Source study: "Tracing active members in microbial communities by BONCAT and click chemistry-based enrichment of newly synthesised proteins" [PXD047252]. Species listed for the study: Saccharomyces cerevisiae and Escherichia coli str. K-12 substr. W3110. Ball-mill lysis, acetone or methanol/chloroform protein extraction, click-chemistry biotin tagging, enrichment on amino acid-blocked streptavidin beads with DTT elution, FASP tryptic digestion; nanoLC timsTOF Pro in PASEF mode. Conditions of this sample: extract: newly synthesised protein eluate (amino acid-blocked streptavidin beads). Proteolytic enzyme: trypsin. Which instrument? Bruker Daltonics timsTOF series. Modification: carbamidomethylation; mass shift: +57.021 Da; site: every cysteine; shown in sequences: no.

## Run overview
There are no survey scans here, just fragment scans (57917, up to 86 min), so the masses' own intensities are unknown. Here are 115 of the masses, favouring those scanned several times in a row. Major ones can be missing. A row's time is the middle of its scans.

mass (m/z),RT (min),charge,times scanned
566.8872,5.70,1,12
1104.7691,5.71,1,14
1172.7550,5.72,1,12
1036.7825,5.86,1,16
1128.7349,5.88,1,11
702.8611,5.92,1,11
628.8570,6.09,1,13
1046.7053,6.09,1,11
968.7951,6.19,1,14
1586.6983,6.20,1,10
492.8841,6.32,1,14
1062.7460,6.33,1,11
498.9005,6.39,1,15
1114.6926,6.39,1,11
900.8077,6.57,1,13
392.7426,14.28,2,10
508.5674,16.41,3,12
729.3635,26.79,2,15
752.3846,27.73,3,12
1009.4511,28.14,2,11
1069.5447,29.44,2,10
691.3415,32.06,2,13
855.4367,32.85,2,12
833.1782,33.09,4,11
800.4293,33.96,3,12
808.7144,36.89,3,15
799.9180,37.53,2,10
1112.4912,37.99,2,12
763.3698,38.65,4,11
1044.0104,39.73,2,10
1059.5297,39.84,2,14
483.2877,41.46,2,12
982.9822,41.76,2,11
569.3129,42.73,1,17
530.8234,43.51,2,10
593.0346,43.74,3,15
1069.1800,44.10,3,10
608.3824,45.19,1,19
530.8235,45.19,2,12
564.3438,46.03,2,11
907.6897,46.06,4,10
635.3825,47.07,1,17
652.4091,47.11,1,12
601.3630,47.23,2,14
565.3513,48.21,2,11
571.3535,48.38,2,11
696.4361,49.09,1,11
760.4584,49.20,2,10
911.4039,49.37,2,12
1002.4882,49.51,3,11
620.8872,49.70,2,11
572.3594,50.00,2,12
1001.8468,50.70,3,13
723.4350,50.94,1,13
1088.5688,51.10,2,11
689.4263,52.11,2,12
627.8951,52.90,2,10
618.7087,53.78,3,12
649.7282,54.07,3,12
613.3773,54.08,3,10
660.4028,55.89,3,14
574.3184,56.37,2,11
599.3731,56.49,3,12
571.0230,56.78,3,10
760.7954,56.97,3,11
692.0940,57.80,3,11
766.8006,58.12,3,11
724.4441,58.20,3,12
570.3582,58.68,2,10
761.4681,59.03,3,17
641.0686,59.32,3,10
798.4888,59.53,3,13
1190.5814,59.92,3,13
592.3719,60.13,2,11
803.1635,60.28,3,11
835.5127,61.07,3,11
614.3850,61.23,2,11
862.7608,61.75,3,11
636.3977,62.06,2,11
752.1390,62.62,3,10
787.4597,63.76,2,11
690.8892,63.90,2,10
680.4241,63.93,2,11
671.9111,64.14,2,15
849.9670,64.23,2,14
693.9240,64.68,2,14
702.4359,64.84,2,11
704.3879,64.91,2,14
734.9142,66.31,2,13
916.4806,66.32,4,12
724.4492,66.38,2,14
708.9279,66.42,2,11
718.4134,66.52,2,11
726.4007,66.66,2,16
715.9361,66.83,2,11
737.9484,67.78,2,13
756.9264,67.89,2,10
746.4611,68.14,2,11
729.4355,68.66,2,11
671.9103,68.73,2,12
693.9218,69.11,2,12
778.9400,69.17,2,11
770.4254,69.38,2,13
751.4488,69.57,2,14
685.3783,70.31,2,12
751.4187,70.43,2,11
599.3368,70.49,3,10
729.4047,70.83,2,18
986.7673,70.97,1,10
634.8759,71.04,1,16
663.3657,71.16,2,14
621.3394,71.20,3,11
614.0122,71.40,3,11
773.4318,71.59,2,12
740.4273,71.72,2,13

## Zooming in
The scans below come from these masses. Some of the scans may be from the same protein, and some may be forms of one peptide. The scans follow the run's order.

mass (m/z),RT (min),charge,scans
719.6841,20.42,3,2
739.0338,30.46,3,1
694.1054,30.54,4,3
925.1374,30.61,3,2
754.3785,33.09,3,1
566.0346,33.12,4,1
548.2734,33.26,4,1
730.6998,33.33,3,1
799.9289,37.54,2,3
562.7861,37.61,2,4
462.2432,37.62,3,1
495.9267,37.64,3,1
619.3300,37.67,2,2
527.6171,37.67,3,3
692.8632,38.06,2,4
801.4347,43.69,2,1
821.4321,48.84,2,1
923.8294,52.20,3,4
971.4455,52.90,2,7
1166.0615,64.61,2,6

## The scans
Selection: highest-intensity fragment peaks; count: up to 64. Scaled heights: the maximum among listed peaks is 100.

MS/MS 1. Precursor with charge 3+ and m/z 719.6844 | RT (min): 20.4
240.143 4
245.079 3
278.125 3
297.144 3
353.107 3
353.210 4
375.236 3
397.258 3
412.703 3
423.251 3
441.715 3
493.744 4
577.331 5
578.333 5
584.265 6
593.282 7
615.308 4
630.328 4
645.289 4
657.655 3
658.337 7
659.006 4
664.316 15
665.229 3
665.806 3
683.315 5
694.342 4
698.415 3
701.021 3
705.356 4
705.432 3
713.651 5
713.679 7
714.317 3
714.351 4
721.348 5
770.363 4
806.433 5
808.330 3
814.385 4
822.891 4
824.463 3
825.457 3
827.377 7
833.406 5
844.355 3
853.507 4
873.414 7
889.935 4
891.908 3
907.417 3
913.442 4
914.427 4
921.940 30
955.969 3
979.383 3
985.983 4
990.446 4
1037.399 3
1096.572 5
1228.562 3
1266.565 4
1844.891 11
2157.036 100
Assigned peaks:
y3 +VTR: 375.236
y5 +TT: 577.331
y6 +K: 705.432
y6^2: 353.210
y9 +DEF: 1096.572
y10^2 +Y: 630.328
y11^2 +Q: 694.342
y13^2 +QE: 822.891
y14^2 +T: 873.414
y15^2 +P: 921.940
y16^2 +K: 985.983
b7: 770.363
b15^2: 891.908
y13-NH3^2: 814.385
y15-NH3^2: 913.442
p-H2O^3: 713.679
p: 2157.036
int PTQEQ: 584.265
Plausible peptides:
1. GEKPTQEQYDEFKTTVTR (99%)
From: Citrate synthase (gltA, P0ABH7)

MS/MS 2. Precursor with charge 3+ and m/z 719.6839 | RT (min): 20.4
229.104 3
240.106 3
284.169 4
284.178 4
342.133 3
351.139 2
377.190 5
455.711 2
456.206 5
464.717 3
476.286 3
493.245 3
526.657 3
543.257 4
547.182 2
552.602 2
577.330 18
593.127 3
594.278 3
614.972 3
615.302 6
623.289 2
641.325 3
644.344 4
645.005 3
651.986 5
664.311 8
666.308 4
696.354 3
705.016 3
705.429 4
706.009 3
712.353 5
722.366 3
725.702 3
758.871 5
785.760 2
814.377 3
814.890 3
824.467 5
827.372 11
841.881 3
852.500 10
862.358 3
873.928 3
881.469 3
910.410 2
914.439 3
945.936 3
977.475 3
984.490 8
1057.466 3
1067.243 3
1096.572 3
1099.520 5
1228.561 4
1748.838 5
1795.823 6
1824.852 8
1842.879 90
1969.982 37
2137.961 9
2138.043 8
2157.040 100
The same precursor as scan 1 and at about the same time. Shared peaks include scan 1's y5, y6 and y9.
Assigned peaks:
y4: 476.286
y5 +T: 577.330
y6 +K: 705.429
y7 +F: 852.500
y9 +DE: 1096.572
y12^2 +EQY: 758.871
y15 +PTQ: 1842.879
y15^3: 614.972
b6: 641.325
y13-NH3^2: 814.377
y16-NH3^2: 977.475
y15^3 iso1: 615.302
Plausible peptides:
1. GEKPTQEQYDEFKTTVTR (90%)
From: Citrate synthase (gltA, P0ABH7)

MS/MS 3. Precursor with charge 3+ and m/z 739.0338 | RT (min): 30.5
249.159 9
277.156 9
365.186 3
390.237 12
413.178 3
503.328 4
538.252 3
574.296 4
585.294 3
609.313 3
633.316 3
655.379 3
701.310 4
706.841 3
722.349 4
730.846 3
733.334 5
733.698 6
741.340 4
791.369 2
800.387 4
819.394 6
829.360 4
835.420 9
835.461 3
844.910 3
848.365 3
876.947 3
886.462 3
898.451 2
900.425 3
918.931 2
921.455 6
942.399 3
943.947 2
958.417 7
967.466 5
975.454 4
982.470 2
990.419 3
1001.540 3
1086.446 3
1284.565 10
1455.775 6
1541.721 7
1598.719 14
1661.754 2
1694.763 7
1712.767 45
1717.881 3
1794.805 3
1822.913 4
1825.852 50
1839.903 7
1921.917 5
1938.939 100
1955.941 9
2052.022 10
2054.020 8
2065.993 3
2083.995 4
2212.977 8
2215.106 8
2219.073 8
Assigned peaks:
y4: 538.252
y5 +Y: 701.310
y6 +Q: 829.360
y7 +E: 958.417
y10 +PTQ: 1284.565
y11^2 +K: 706.841
y12 +E: 1541.721
y13 +G: 1598.719
y14 +N: 1712.767
y15 +L: 1825.852
y16 +L: 1938.939
y17 +I: 2052.022
b2 +YI: 277.156
b3 +L: 390.237
b4 +L: 503.328
b16: 1921.917
y13-NH3^2: 791.369
y14-H2O: 1694.763
y14-NH3^2: 848.365
a2: 249.159
Plausible peptides:
1. YILLNGEKPTQEQYDEFK (99%)
From: Citrate synthase (gltA, P0ABH7)

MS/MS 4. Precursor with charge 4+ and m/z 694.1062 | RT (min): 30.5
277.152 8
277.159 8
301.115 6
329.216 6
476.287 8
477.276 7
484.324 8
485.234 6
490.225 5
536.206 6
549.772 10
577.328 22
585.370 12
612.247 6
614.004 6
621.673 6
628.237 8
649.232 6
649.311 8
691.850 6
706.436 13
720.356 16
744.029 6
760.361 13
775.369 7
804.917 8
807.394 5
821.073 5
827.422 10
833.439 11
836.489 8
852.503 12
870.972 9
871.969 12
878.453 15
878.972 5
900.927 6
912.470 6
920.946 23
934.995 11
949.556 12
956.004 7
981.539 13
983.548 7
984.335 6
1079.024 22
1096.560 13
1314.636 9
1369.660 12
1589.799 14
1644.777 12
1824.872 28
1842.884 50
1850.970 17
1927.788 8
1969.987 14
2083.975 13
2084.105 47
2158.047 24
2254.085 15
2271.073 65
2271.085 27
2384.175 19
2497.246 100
Against scan 3, the neutral mass is about 558.32 Da heavier. Recurring here: that scan's b2. Shifted by that mass: that scan's y4 to 1096.560 (y9 here), y10 to 1842.884 (y15 here), y14 to 2271.085 (y19 here), y15 to 2384.175 (y20 here), y16 to 2497.246 (y21 here).
Assigned peaks:
y4: 476.287
y5 +T: 577.328
y7 +FK: 852.503
y8 +E: 981.539
y9 +D: 1096.560
y13: 1644.777
y15 +PT: 1842.884
y18^2 +GEK: 1079.024
y19 +N: 2271.085
y20 +L: 2384.175
y21 +L: 2497.246
b2 +YI: 277.152
y11-H2O: 1369.660
y15-H2O: 1824.872
y19-NH3: 2254.085
int NGE: 301.115
Plausible peptides:
1. YILLNGEKPTQEQYDEFKTTVTR (99%)
From: Citrate synthase (gltA, P0ABH7)

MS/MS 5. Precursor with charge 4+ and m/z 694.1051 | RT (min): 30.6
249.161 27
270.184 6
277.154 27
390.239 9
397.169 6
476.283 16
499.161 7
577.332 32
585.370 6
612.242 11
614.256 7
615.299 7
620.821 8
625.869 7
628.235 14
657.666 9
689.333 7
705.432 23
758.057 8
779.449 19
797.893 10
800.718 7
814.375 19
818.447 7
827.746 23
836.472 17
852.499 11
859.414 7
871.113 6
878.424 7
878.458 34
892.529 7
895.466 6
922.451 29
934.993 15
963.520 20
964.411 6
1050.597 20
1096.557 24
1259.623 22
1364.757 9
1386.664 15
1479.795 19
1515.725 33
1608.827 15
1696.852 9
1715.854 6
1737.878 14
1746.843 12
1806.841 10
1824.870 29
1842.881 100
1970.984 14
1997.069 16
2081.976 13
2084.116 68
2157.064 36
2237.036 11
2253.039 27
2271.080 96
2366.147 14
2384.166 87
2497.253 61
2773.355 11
Same precursor as scan 4 and at about the same time. Recurring here: that scan's y4, y5, y7, y9, y15, y19, y20 and y21.
Assigned peaks:
y4: 476.283
y5 +T: 577.332
y6 +K: 705.432
y7 +F: 852.499
y9 +DE: 1096.557
y10 +Y: 1259.623
y15: 1842.881
y16 +K: 1970.984
y16^3: 657.666
y18 +GE: 2157.064
y19 +N: 2271.080
y20 +L: 2384.166
y21 +L: 2497.253
b2 +YI: 277.154
b3 +L: 390.239
y8-H2O: 963.520
y13-NH3^2: 814.375
y15-H2O: 1824.870
y20-H2O: 2366.147
b11-NH3^2: 620.821
a2: 249.161
Plausible peptides:
1. YILLNGEKPTQEQYDEFKTTVTR (99%)
From: Citrate synthase (gltA, P0ABH7)

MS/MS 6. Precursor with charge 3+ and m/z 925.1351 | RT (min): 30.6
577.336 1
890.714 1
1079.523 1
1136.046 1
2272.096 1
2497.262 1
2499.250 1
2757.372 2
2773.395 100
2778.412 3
Assigned peaks:
y5: 577.336
y19^2: 1136.046
y21 +LL: 2497.262
y9-NH3: 1079.523
p: 2773.395
Plausible peptides:
1. YILLNGEKPTQEQYDEFKTTVTR (60%)
From: Citrate synthase (gltA, P0ABH7), if the peptide is right

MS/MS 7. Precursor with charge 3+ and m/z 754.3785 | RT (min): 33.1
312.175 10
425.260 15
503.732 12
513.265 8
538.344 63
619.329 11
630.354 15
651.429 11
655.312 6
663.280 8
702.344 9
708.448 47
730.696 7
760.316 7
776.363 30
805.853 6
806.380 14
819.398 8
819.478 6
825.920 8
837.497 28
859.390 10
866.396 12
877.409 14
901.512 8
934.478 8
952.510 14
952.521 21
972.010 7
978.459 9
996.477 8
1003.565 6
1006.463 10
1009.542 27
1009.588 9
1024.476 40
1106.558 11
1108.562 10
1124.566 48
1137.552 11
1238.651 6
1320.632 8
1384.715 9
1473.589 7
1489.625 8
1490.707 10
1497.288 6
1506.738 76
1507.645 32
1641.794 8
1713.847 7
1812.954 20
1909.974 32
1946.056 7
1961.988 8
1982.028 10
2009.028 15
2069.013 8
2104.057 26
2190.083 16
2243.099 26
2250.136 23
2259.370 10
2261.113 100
Assigned peaks:
y2 +HR: 312.175
y3 +L: 425.260
y4 +L: 538.344
y5 +I: 651.429
y6 +G: 708.448
y7 +E: 837.497
y8 +D: 952.521
y9 +G: 1009.542
y10 +D: 1124.566
y11^2 +I: 619.329
y12 +F: 1384.715
y17^2: 972.010
y19 +SC: 2190.083
y19^3: 730.696
b6: 663.280
b7 +I: 776.363
b8 +T: 877.409
b9 +F: 1024.476
b10 +I: 1137.552
b12^2 +DG: 655.312
b15^2 +DEG: 805.853
y7-H2O: 819.478
y10-H2O: 1106.558
b8-H2O: 859.390
b9-H2O: 1006.463
b9-H2O^2: 503.732
b19-H2O: 2069.013
a9: 996.477
p: 2261.113
Plausible peptides:
1. ASCESKITFIDGDEGILLHR (99%)
From: Citrate synthase (gltA, P0ABH7)

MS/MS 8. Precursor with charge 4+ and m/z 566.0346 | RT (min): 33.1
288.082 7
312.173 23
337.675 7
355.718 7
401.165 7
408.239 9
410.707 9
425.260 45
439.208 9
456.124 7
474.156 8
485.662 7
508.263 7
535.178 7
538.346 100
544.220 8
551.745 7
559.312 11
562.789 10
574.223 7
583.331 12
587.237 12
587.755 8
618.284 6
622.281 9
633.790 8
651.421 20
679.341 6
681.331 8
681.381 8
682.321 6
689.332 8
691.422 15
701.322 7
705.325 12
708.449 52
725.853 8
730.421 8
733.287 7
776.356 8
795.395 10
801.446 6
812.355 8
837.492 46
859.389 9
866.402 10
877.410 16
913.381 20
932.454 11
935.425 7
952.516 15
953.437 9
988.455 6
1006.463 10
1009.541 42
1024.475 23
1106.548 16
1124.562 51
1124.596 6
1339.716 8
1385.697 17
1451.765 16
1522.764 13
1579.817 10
The same neutral mass as scan 7, at another charge and at about the same time. Recurring here: that scan's y3, y4, y5, y6, y7, y8, y9 and y10.
Assigned peaks:
y2 +HR: 312.173
y3 +L: 425.260
y4 +L: 538.346
y5 +I: 651.421
y6 +G: 708.449
y7 +E: 837.492
y8 +D: 952.516
y9 +G: 1009.541
y10 +D: 1124.562
y10^2: 562.789
b5: 535.178
b7 +KI: 776.356
b8 +T: 877.410
b8^2: 439.208
b9 +F: 1024.475
y3-NH3: 408.239
y6-NH3: 691.422
y10-H2O: 1106.548
b8-H2O: 859.389
b9-H2O: 1006.463
b11-NH3^2: 618.284
int DGD: 288.082
int IDGD: 401.165
Plausible peptides:
1. ASCESKITFIDGDEGILLHR (99%)
From: Citrate synthase (gltA, P0ABH7)

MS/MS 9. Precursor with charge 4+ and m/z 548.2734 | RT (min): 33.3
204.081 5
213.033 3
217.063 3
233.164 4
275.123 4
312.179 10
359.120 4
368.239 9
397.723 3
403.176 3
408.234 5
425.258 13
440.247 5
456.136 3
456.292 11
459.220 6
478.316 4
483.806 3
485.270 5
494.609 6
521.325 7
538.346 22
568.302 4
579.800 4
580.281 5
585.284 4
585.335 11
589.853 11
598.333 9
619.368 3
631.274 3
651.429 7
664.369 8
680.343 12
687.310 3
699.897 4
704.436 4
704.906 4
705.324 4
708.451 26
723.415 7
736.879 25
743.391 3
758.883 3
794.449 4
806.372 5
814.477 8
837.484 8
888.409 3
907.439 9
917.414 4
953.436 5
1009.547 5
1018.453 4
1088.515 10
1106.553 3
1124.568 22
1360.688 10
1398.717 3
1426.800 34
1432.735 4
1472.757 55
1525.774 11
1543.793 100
Compared with scan 8, the neutral mass is about 71.04 Da lighter. Shared peaks include that scan's y2, y3, y4, y5, y6, y7, y9 and y10. Moved by the same mass: scan 8's b7 to 705.324 (b6 here), b8 to 806.372 (b7 here), b9 to 953.436 (b8 here).
Assigned peaks:
y2 +HR: 312.179
y3 +L: 425.258
y4 +L: 538.346
y5 +I: 651.429
y6 +G: 708.451
y7 +E: 837.484
y9 +GD: 1009.547
y10 +D: 1124.568
y13^2 +TFI: 743.391
b6: 705.324
b7 +T: 806.372
b8 +F: 953.436
y3-NH3: 408.234
y4-NH3: 521.325
y10-H2O: 1106.553
b6-H2O: 687.310
int GDEG: 359.120
Plausible peptides:
1. SCESKITFIDGDEGILLHR (99%)
From: Citrate synthase (gltA, P0ABH7)

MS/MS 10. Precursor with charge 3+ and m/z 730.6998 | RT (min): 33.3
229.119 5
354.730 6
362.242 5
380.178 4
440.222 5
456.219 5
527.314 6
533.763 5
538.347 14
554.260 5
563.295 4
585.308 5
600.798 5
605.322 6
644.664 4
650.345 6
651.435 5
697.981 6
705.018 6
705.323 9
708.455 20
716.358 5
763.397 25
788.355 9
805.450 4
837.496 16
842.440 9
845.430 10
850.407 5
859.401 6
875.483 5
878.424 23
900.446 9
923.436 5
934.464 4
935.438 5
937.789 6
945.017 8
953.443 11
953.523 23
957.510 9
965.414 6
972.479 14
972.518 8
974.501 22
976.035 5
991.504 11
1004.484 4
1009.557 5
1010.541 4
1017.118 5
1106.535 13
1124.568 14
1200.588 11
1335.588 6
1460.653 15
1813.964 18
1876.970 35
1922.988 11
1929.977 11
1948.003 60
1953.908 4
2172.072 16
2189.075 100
Same neutral mass as scan 9, in a different charge state and at about the same time. The peaks in common include that scan's b6, b8, y4, y5, y6, y7, y9 and y10.
Assigned peaks:
y4: 538.347
y5 +I: 651.435
y6 +G: 708.455
y6^2: 354.730
y7 +E: 837.496
y9 +GD: 1009.557
y10 +D: 1124.568
y16: 1813.964
b6: 705.323
b8 +TF: 953.443
b9^2 +I: 533.763
b7-H2O: 788.355
b8-H2O: 935.438
b12-H2O: 1335.588
Plausible peptides:
1. SCESKITFIDGDEGILLHR (99%)
From: Citrate synthase (gltA, P0ABH7)

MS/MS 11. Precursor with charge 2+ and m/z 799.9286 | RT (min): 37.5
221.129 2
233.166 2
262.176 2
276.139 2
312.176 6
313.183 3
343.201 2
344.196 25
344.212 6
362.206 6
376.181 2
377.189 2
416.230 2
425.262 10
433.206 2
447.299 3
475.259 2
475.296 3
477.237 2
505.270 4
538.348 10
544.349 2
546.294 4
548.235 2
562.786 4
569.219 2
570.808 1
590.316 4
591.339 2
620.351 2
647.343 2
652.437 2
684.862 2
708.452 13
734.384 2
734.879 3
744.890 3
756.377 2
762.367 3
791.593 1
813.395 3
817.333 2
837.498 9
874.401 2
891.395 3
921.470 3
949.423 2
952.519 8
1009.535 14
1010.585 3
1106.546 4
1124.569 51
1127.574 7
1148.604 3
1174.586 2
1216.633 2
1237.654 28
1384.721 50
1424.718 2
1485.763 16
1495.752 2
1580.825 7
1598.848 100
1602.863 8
Against scan 9, this peptide measures about 591.22 Da lighter. Shared peaks include scan 9's y2, y3, y4, y6, y7, y9 and y10. Shifted by that mass: that scan's b8 to 362.206 (b3 here).
Assigned peaks:
y2 +HR: 312.176
y3 +L: 425.262
y4 +L: 538.348
y6 +GI: 708.452
y7 +E: 837.498
y8 +D: 952.519
y9 +G: 1009.535
y9^2: 505.270
y10 +D: 1124.569
y10^2: 562.786
y11 +I: 1237.654
y12 +F: 1384.721
y13 +T: 1485.763
b3 +ITF: 362.206
b4 +I: 475.296
b5 +D: 590.316
b6 +G: 647.343
b7 +D: 762.367
b8 +E: 891.395
b11 +GIL: 1174.586
b13 +LH: 1424.718
y10-H2O: 1106.546
y13-H2O^2: 734.384
y13-NH3^2: 734.879
b3-H2O: 344.196
a4: 447.299
p: 1598.848
int FIDG: 433.206
Plausible peptides:
1. ITFIDGDEGILLHR (99%)
From: Citrate synthase (gltA, P0ABH7)

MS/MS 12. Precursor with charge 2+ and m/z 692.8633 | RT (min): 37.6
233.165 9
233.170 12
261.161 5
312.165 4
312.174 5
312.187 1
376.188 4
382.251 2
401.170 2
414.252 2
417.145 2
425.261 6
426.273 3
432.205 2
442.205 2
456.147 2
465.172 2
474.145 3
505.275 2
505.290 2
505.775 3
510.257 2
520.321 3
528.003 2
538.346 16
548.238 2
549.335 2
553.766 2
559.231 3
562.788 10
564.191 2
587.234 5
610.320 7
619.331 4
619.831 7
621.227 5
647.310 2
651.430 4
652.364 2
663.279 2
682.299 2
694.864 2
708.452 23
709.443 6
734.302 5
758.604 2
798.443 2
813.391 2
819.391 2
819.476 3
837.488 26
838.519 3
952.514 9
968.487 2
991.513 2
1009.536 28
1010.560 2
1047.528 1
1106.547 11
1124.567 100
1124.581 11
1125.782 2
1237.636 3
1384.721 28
Relative to scan 11, the neutral mass is about 214.13 Da lighter. Shared peaks include scan 11's y6, y7, y8, y9, y9^2, y10, y10^2 and y11. Moved by the same mass: scan 11's b4 to 261.161 (b2 here), b5 to 376.188 (b3 here), b7 to 548.238 (b5 here).
Assigned peaks:
y2 +HR: 312.174
y3 +L: 425.261
y4 +L: 538.346
y5 +I: 651.430
y6 +G: 708.452
y7 +E: 837.488
y8 +D: 952.514
y9 +G: 1009.536
y9^2: 505.275
y10 +D: 1124.567
y10^2: 562.788
y11 +I: 1237.636
y11^2: 619.331
b2 +FI: 261.161
b3 +D: 376.188
b5 +GD: 548.238
b7 +EG: 734.302
y7-H2O: 819.476
y9-H2O: 991.513
y10-H2O: 1106.547
y11-H2O^2: 610.320
a2: 233.165
p: 1384.721
Plausible peptides:
1. FIDGDEGILLHR (99%)
From: Citrate synthase (gltA, P0ABH7)

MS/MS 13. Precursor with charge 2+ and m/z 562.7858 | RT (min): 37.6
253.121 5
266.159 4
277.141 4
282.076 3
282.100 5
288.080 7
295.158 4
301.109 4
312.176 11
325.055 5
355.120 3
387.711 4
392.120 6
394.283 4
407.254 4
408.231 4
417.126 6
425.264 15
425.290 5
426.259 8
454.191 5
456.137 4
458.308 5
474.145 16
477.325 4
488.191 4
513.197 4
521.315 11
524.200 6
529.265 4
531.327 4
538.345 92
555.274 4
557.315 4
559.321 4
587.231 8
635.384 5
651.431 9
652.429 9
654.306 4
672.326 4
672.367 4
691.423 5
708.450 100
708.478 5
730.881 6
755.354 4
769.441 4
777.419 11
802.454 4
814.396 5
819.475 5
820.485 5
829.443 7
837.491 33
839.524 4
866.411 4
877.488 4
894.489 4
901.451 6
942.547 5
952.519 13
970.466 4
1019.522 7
Compared with scan 12, this peptide measures about 260.15 Da lighter. Recurring here: that scan's y2, y3, y4, y5, y6, y7 and y8. Shifted by that mass: scan 12's b5 to 288.080 (b3 here), b7 to 474.145 (b5 here).
Assigned peaks:
y2 +HR: 312.176
y3 +L: 425.264
y4 +L: 538.345
y5 +I: 651.431
y6 +G: 708.450
y7 +E: 837.491
y8 +D: 952.519
b3 +DGD: 288.080
b4 +E: 417.126
b5 +G: 474.145
b6 +I: 587.231
y3-H2O: 407.254
y3-NH3: 408.231
y4-NH3: 521.315
y6-NH3: 691.423
y7-H2O: 819.475
b5-H2O: 456.137
Plausible peptides:
1. DGDEGILLHR (99%)
From: Citrate synthase (gltA, P0ABH7)

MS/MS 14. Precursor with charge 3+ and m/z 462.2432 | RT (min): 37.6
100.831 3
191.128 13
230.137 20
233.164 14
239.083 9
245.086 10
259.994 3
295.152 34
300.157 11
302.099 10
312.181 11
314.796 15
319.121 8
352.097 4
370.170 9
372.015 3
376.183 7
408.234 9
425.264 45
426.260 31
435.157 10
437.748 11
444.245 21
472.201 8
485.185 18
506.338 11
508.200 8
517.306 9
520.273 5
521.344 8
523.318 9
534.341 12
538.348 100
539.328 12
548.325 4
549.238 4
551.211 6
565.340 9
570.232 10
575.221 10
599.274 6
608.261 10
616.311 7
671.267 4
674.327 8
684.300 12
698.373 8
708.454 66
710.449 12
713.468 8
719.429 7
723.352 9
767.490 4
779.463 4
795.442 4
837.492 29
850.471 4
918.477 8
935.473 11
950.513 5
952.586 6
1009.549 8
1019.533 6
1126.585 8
The same neutral mass as scan 12, in a different charge state and at about the same time. Shared peaks include that scan's b3, y2, y3, y4, y6, y7 and y9.
Assigned peaks:
y2 +HR: 312.181
y3 +L: 425.264
y4 +L: 538.348
y6 +GI: 708.454
y7 +E: 837.492
y9 +GD: 1009.549
b3 +FID: 376.183
y2-NH3: 295.152
y3-NH3: 408.234
a2: 233.164
int EGI: 300.157
int GDE: 302.099
Plausible peptides:
1. FIDGDEGILLHR (99%)
From: Citrate synthase (gltA, P0ABH7)

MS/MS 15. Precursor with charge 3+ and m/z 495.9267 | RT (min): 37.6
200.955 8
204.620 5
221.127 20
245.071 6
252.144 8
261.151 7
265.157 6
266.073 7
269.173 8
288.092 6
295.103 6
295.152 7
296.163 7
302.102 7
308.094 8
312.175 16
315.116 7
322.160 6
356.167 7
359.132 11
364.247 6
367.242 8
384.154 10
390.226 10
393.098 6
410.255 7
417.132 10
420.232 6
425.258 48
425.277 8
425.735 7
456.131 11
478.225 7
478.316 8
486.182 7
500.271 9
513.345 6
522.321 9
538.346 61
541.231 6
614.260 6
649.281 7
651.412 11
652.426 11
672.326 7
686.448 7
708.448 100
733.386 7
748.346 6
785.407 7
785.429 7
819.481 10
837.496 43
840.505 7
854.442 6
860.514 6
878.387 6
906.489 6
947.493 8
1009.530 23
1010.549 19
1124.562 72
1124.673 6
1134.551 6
Against scan 12, the neutral mass is about 101.05 Da heavier. Recurring here: scan 12's y2, y3, y4, y6, y7, y9 and y10. Moved by the same mass: that scan's b5 to 649.281 (b6 here).
Assigned peaks:
y2 +HR: 312.175
y3 +L: 425.258
y4 +L: 538.346
y6 +GI: 708.448
y7 +E: 837.496
y9 +GD: 1009.530
y10 +D: 1124.562
b6: 649.281
y2-NH3: 295.152
y3-NH3^2: 204.620
y7-H2O: 819.481
a2: 221.127
Plausible peptides:
1. TFIDGDEGILLHR (99%)
From: Citrate synthase (gltA, P0ABH7)

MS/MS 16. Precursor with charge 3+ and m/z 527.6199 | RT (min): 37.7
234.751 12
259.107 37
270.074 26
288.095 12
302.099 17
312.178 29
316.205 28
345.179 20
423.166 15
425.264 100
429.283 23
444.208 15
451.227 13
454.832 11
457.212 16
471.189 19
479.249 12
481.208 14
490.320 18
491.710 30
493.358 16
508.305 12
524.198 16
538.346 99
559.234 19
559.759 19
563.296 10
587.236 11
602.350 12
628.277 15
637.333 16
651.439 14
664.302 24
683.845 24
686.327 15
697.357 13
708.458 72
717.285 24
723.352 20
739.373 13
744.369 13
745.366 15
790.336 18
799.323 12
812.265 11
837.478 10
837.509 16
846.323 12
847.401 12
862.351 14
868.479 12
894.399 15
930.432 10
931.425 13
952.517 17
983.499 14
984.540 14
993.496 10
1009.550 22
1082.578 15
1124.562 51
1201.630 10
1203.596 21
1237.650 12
Relative to scan 11, the neutral mass is about 18.00 Da lighter. The peaks in common include scan 11's y3, y4, y6, y7, y8, y9, y10 and y11. Moved by the same mass: that scan's b7 to 744.369.
Assigned peaks:
y2 +HR: 312.178
y3 +L: 425.264
y4 +L: 538.346
y5 +I: 651.439
y6 +G: 708.458
y7 +E: 837.509
y8 +D: 952.517
y9 +G: 1009.550
y10 +D: 1124.562
y11 +I: 1237.650
b7: 744.369
b9 +EG: 930.432
a3: 316.205
int GDE: 302.099
Plausible peptides:
1. IT[-18.0106]FIDGDEGILLHR (85%)
From: Citrate synthase (gltA, P0ABH7)

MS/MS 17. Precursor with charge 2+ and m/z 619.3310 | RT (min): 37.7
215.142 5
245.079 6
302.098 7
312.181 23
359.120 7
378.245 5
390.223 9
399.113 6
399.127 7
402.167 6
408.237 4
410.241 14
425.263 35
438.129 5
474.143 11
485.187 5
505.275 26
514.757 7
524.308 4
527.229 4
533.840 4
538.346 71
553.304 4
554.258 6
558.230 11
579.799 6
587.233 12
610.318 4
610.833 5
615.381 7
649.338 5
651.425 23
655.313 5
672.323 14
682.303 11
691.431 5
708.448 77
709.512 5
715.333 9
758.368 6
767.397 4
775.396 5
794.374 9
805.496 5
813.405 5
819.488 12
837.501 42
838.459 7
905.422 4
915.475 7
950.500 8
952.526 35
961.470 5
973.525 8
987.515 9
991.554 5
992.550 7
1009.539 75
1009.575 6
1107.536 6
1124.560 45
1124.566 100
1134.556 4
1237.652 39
Relative to scan 13, the neutral mass is about 113.09 Da heavier. Recurring here: scan 13's y2, y3, y4, y5, y6, y7 and y8. Moved by the same mass: scan 13's b5 to 587.233 (b6 here).
Assigned peaks:
y2 +HR: 312.181
y3 +L: 425.263
y4 +L: 538.346
y5 +I: 651.425
y6 +G: 708.448
y7 +E: 837.501
y8 +D: 952.526
y9 +G: 1009.539
y9^2: 505.275
y10 +D: 1124.566
b6: 587.233
b8 +IL: 813.405
y3-NH3: 408.237
y6-NH3: 691.431
y7-H2O: 819.488
y7-H2O^2: 410.241
y10-NH3: 1107.536
b7-H2O: 682.303
p-H2O^2: 610.318
p: 1237.652
int DE: 245.079
int GDE: 302.098
int GDEG: 359.120
Plausible peptides:
1. IDGDEGILLHR (99%)
From: Citrate synthase (gltA, P0ABH7)

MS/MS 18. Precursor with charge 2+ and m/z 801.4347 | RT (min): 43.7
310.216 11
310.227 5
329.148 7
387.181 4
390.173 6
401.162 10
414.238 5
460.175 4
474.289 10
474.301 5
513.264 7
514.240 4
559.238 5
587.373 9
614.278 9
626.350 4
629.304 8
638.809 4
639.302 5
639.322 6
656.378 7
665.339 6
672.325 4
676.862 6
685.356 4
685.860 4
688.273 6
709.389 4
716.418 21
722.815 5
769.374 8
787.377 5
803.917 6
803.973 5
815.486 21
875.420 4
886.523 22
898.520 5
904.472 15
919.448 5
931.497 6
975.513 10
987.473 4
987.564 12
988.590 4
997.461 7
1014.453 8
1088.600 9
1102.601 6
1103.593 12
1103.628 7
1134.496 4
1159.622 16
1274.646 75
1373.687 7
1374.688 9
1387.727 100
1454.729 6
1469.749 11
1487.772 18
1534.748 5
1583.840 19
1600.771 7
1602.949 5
Assigned peaks:
y4: 474.289
y5 +L: 587.373
y6 +E: 716.418
y7 +V: 815.486
y8 +A: 886.523
y9 +T: 987.564
y10 +D: 1102.601
y11 +G: 1159.622
y12 +N[+0.9840]: 1274.646
y13 +L: 1387.727
b8: 787.377
y12-NH3^2: 629.304
y13-H2O^2: 685.356
y13-NH3^2: 685.860
b3-H2O: 310.216
b8-H2O: 769.374
Plausible peptides:
1. LTLN[+0.9840]GDTAVELDVLK (99%)
From: Citrate synthase (gltA, P0ABH7)

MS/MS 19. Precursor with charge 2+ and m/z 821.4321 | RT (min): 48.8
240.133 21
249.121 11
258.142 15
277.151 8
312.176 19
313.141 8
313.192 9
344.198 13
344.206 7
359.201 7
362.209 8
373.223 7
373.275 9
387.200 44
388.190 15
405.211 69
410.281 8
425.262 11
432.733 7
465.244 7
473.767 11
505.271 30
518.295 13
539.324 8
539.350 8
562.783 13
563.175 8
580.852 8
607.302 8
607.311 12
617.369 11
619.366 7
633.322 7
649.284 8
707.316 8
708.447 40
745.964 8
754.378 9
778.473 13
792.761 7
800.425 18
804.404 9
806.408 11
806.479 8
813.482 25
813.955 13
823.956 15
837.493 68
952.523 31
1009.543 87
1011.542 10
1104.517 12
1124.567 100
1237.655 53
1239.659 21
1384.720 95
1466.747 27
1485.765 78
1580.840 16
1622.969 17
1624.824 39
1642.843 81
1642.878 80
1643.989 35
Relative to scan 11, the neutral mass is about 43.01 Da heavier. Recurring here: that scan's y8, y9, y9^2, y10, y10^2, y11, y12 and y13. Shifted by that mass: that scan's b3 to 405.211, b4 to 518.295, b5 to 633.322.
Assigned peaks:
y2 +HR: 312.176
y3 +L: 425.262
y6 +GIL: 708.447
y7 +E: 837.493
y8 +D: 952.523
y9 +G: 1009.543
y9^2: 505.271
y10 +D: 1124.567
y10^2: 562.783
y11 +I: 1237.655
y12 +F: 1384.720
y13 +T: 1485.765
b2 +[+43.0058]-IT: 258.142
b3 +F: 405.211
b4 +I: 518.295
b5 +D: 633.322
b10: 1104.517
b2-H2O: 240.133
b3-H2O: 387.200
int TF: 249.121
int TFI-H2O: 344.198
int TFI: 362.209
Plausible peptides:
1. [+43.0058]-ITFIDGDEGILLHR (90%)
From: Citrate synthase (gltA, P0ABH7)

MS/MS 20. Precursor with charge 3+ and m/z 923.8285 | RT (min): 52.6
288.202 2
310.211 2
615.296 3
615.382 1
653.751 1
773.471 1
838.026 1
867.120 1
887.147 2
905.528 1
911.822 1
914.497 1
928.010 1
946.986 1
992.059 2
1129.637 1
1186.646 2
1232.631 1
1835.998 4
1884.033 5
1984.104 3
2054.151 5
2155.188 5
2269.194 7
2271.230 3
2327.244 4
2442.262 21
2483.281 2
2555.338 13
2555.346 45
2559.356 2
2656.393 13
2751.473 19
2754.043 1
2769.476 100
Against scan 18, the neutral mass is about 1167.61 Da heavier. Moved by the same mass: scan 18's y6 to 1884.033 (y17 here), y8 to 2054.151 (y19 here), y9 to 2155.188 (y20 here), y11 to 2327.244 (y22 here), y12 to 2442.262 (y23 here).
Assigned peaks:
y2 +IR: 288.202
y5 +VID: 615.382
y11: 1186.646
y17: 1884.033
y18^2 +V: 992.059
y19 +A: 2054.151
y20 +T: 2155.188
y22 +GD: 2327.244
y23 +N[+0.9840]: 2442.262
y24 +L: 2555.346
y25 +T: 2656.393
b6: 615.296
b18^2: 928.010
b3-H2O: 310.211
b24-H2O^2: 1232.631
p: 2769.476
Plausible peptides:
1. LTLN[+0.9840]GDTAVELDVLKGTLGQDVIDIR (98%)
From: Citrate synthase (gltA, P0ABH7)

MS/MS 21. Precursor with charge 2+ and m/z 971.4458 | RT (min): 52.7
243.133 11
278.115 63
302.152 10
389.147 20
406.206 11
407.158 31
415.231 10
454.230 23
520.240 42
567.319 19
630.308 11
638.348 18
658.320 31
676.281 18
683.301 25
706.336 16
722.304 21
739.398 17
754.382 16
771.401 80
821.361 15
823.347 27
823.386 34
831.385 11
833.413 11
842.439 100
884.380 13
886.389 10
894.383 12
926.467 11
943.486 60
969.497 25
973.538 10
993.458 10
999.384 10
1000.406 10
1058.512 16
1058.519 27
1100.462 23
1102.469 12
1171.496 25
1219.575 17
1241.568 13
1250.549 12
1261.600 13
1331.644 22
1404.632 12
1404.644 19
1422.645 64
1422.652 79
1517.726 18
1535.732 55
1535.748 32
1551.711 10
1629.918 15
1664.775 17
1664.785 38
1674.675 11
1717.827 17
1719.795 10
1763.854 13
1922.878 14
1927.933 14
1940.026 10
Assigned peaks:
y2 +VC: 278.115
y3 +E: 407.158
y4 +L: 520.240
y5 +Y: 683.301
y7 +SN: 884.380
y9 +TD: 1100.462
y10 +A: 1171.496
b3 +GFP: 302.152
b4 +I: 415.231
b6 +DQ: 658.320
b7 +L: 771.401
b8 +A: 842.439
b9 +T: 943.486
b10 +D: 1058.512
b13 +SNY: 1422.652
b14 +L: 1535.732
b15 +E: 1664.785
b16 +V: 1763.854
y3-H2O: 389.147
y15-H2O: 1719.795
b7-NH3: 754.382
b9-NH3: 926.467
b12-H2O: 1241.568
b13-H2O: 1404.644
b14-H2O: 1517.726
int LE: 243.133
int PIDQ: 454.230
int PIDQLA: 638.348
Plausible peptides:
1. GFPIDQLATDSNYLEVC (99%)
From: Citrate synthase (gltA, P0ABH7)

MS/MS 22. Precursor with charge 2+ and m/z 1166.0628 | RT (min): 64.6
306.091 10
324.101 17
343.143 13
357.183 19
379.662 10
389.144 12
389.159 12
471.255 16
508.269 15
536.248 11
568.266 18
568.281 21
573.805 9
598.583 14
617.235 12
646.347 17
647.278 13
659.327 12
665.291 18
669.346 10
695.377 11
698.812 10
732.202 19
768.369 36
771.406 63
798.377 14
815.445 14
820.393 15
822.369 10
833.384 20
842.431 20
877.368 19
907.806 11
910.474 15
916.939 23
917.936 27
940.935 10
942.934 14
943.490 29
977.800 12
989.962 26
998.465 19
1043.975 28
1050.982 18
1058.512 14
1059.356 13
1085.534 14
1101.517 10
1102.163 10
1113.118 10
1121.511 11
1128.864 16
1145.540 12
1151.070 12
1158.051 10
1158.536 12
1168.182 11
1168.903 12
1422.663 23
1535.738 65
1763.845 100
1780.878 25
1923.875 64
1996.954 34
Relative to scan 21, the neutral mass is about 389.23 Da heavier. The peaks in common include scan 21's b7, b8, b9, b10, b13, b14 and b16.
Assigned peaks:
y4: 568.281
b7: 771.406
b8 +A: 842.431
b9 +T: 943.490
b10 +D: 1058.512
b11 +S: 1145.540
b13 +NY: 1422.663
b14 +L: 1535.738
b16 +EV: 1763.845
b17 +C: 1923.875
Plausible peptides:
1. GFPIDQLATDSNYLEVCYIL (85%)
From: Citrate synthase (gltA, P0ABH7)

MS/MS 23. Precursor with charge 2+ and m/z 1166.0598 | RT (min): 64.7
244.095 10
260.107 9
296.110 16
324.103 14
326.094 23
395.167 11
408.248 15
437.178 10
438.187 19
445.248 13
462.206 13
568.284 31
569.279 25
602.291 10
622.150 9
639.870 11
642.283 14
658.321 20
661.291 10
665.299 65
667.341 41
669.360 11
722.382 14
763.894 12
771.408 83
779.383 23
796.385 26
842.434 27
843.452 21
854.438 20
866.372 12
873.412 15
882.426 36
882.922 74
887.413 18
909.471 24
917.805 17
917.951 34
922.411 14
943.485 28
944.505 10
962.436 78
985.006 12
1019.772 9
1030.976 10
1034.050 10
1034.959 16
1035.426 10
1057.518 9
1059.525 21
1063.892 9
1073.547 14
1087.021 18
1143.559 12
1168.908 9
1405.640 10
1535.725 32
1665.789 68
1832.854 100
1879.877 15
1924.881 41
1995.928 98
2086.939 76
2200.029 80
The same precursor as scan 22 and at about the same time. Recurring here: that scan's b7, b8, b9, b14 and y4.
Assigned peaks:
y3 +YIL: 408.248
y4 +C: 568.284
y5 +V: 667.341
y6 +E: 796.385
y7 +L: 909.471
b6: 658.321
b7 +L: 771.408
b8 +A: 842.434
b9 +T: 943.485
b14: 1535.725
b18: 2086.939
b19 +I: 2200.029
b13-NH3: 1405.640
Plausible peptides:
1. GFPIDQLATDSNYLEVCYIL (99%)
From: Citrate synthase (gltA, P0ABH7)

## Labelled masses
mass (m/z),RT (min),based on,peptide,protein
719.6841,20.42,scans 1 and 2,GEKPTQEQYDEFKTTVTR,gltA
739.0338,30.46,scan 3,YILLNGEKPTQEQYDEFK,gltA
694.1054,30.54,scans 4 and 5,YILLNGEKPTQEQYDEFKTTVTR,gltA
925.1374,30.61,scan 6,YILLNGEKPTQEQYDEFKTTVTR (uncertain),"gltA, if the peptide is right"
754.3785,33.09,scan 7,ASCESKITFIDGDEGILLHR,gltA
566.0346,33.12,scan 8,ASCESKITFIDGDEGILLHR,gltA
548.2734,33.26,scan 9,SCESKITFIDGDEGILLHR,gltA
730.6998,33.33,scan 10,SCESKITFIDGDEGILLHR,gltA
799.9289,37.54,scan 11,ITFIDGDEGILLHR,gltA
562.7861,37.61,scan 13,DGDEGILLHR,gltA
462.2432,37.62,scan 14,FIDGDEGILLHR,gltA
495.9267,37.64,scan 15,TFIDGDEGILLHR,gltA
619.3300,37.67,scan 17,IDGDEGILLHR,gltA
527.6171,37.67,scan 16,IT[-18.0106]FIDGDEGILLHR,gltA
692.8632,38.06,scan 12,FIDGDEGILLHR,gltA
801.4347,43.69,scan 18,LTLN[+0.9840]GDTAVELDVLK,gltA
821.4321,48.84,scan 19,[+43.0058]-ITFIDGDEGILLHR,gltA
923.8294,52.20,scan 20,LTLN[+0.9840]GDTAVELDVLKGTLGQDVIDIR,gltA
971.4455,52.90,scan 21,GFPIDQLATDSNYLEVC,gltA
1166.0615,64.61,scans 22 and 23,GFPIDQLATDSNYLEVCYIL,gltA

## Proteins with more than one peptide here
- Scans 1, 2, 3, 4, 5, 7, 8, 9, 10, 11, 12, 13, 14, 15, 16, 17, 18, 19, 20, 21, 22 and 23: 14 peptides of Citrate synthase (gltA, P0ABH7). These scans cover residues 8-33 and 51-110 of its 427 residues. Scan 6 may belong here too.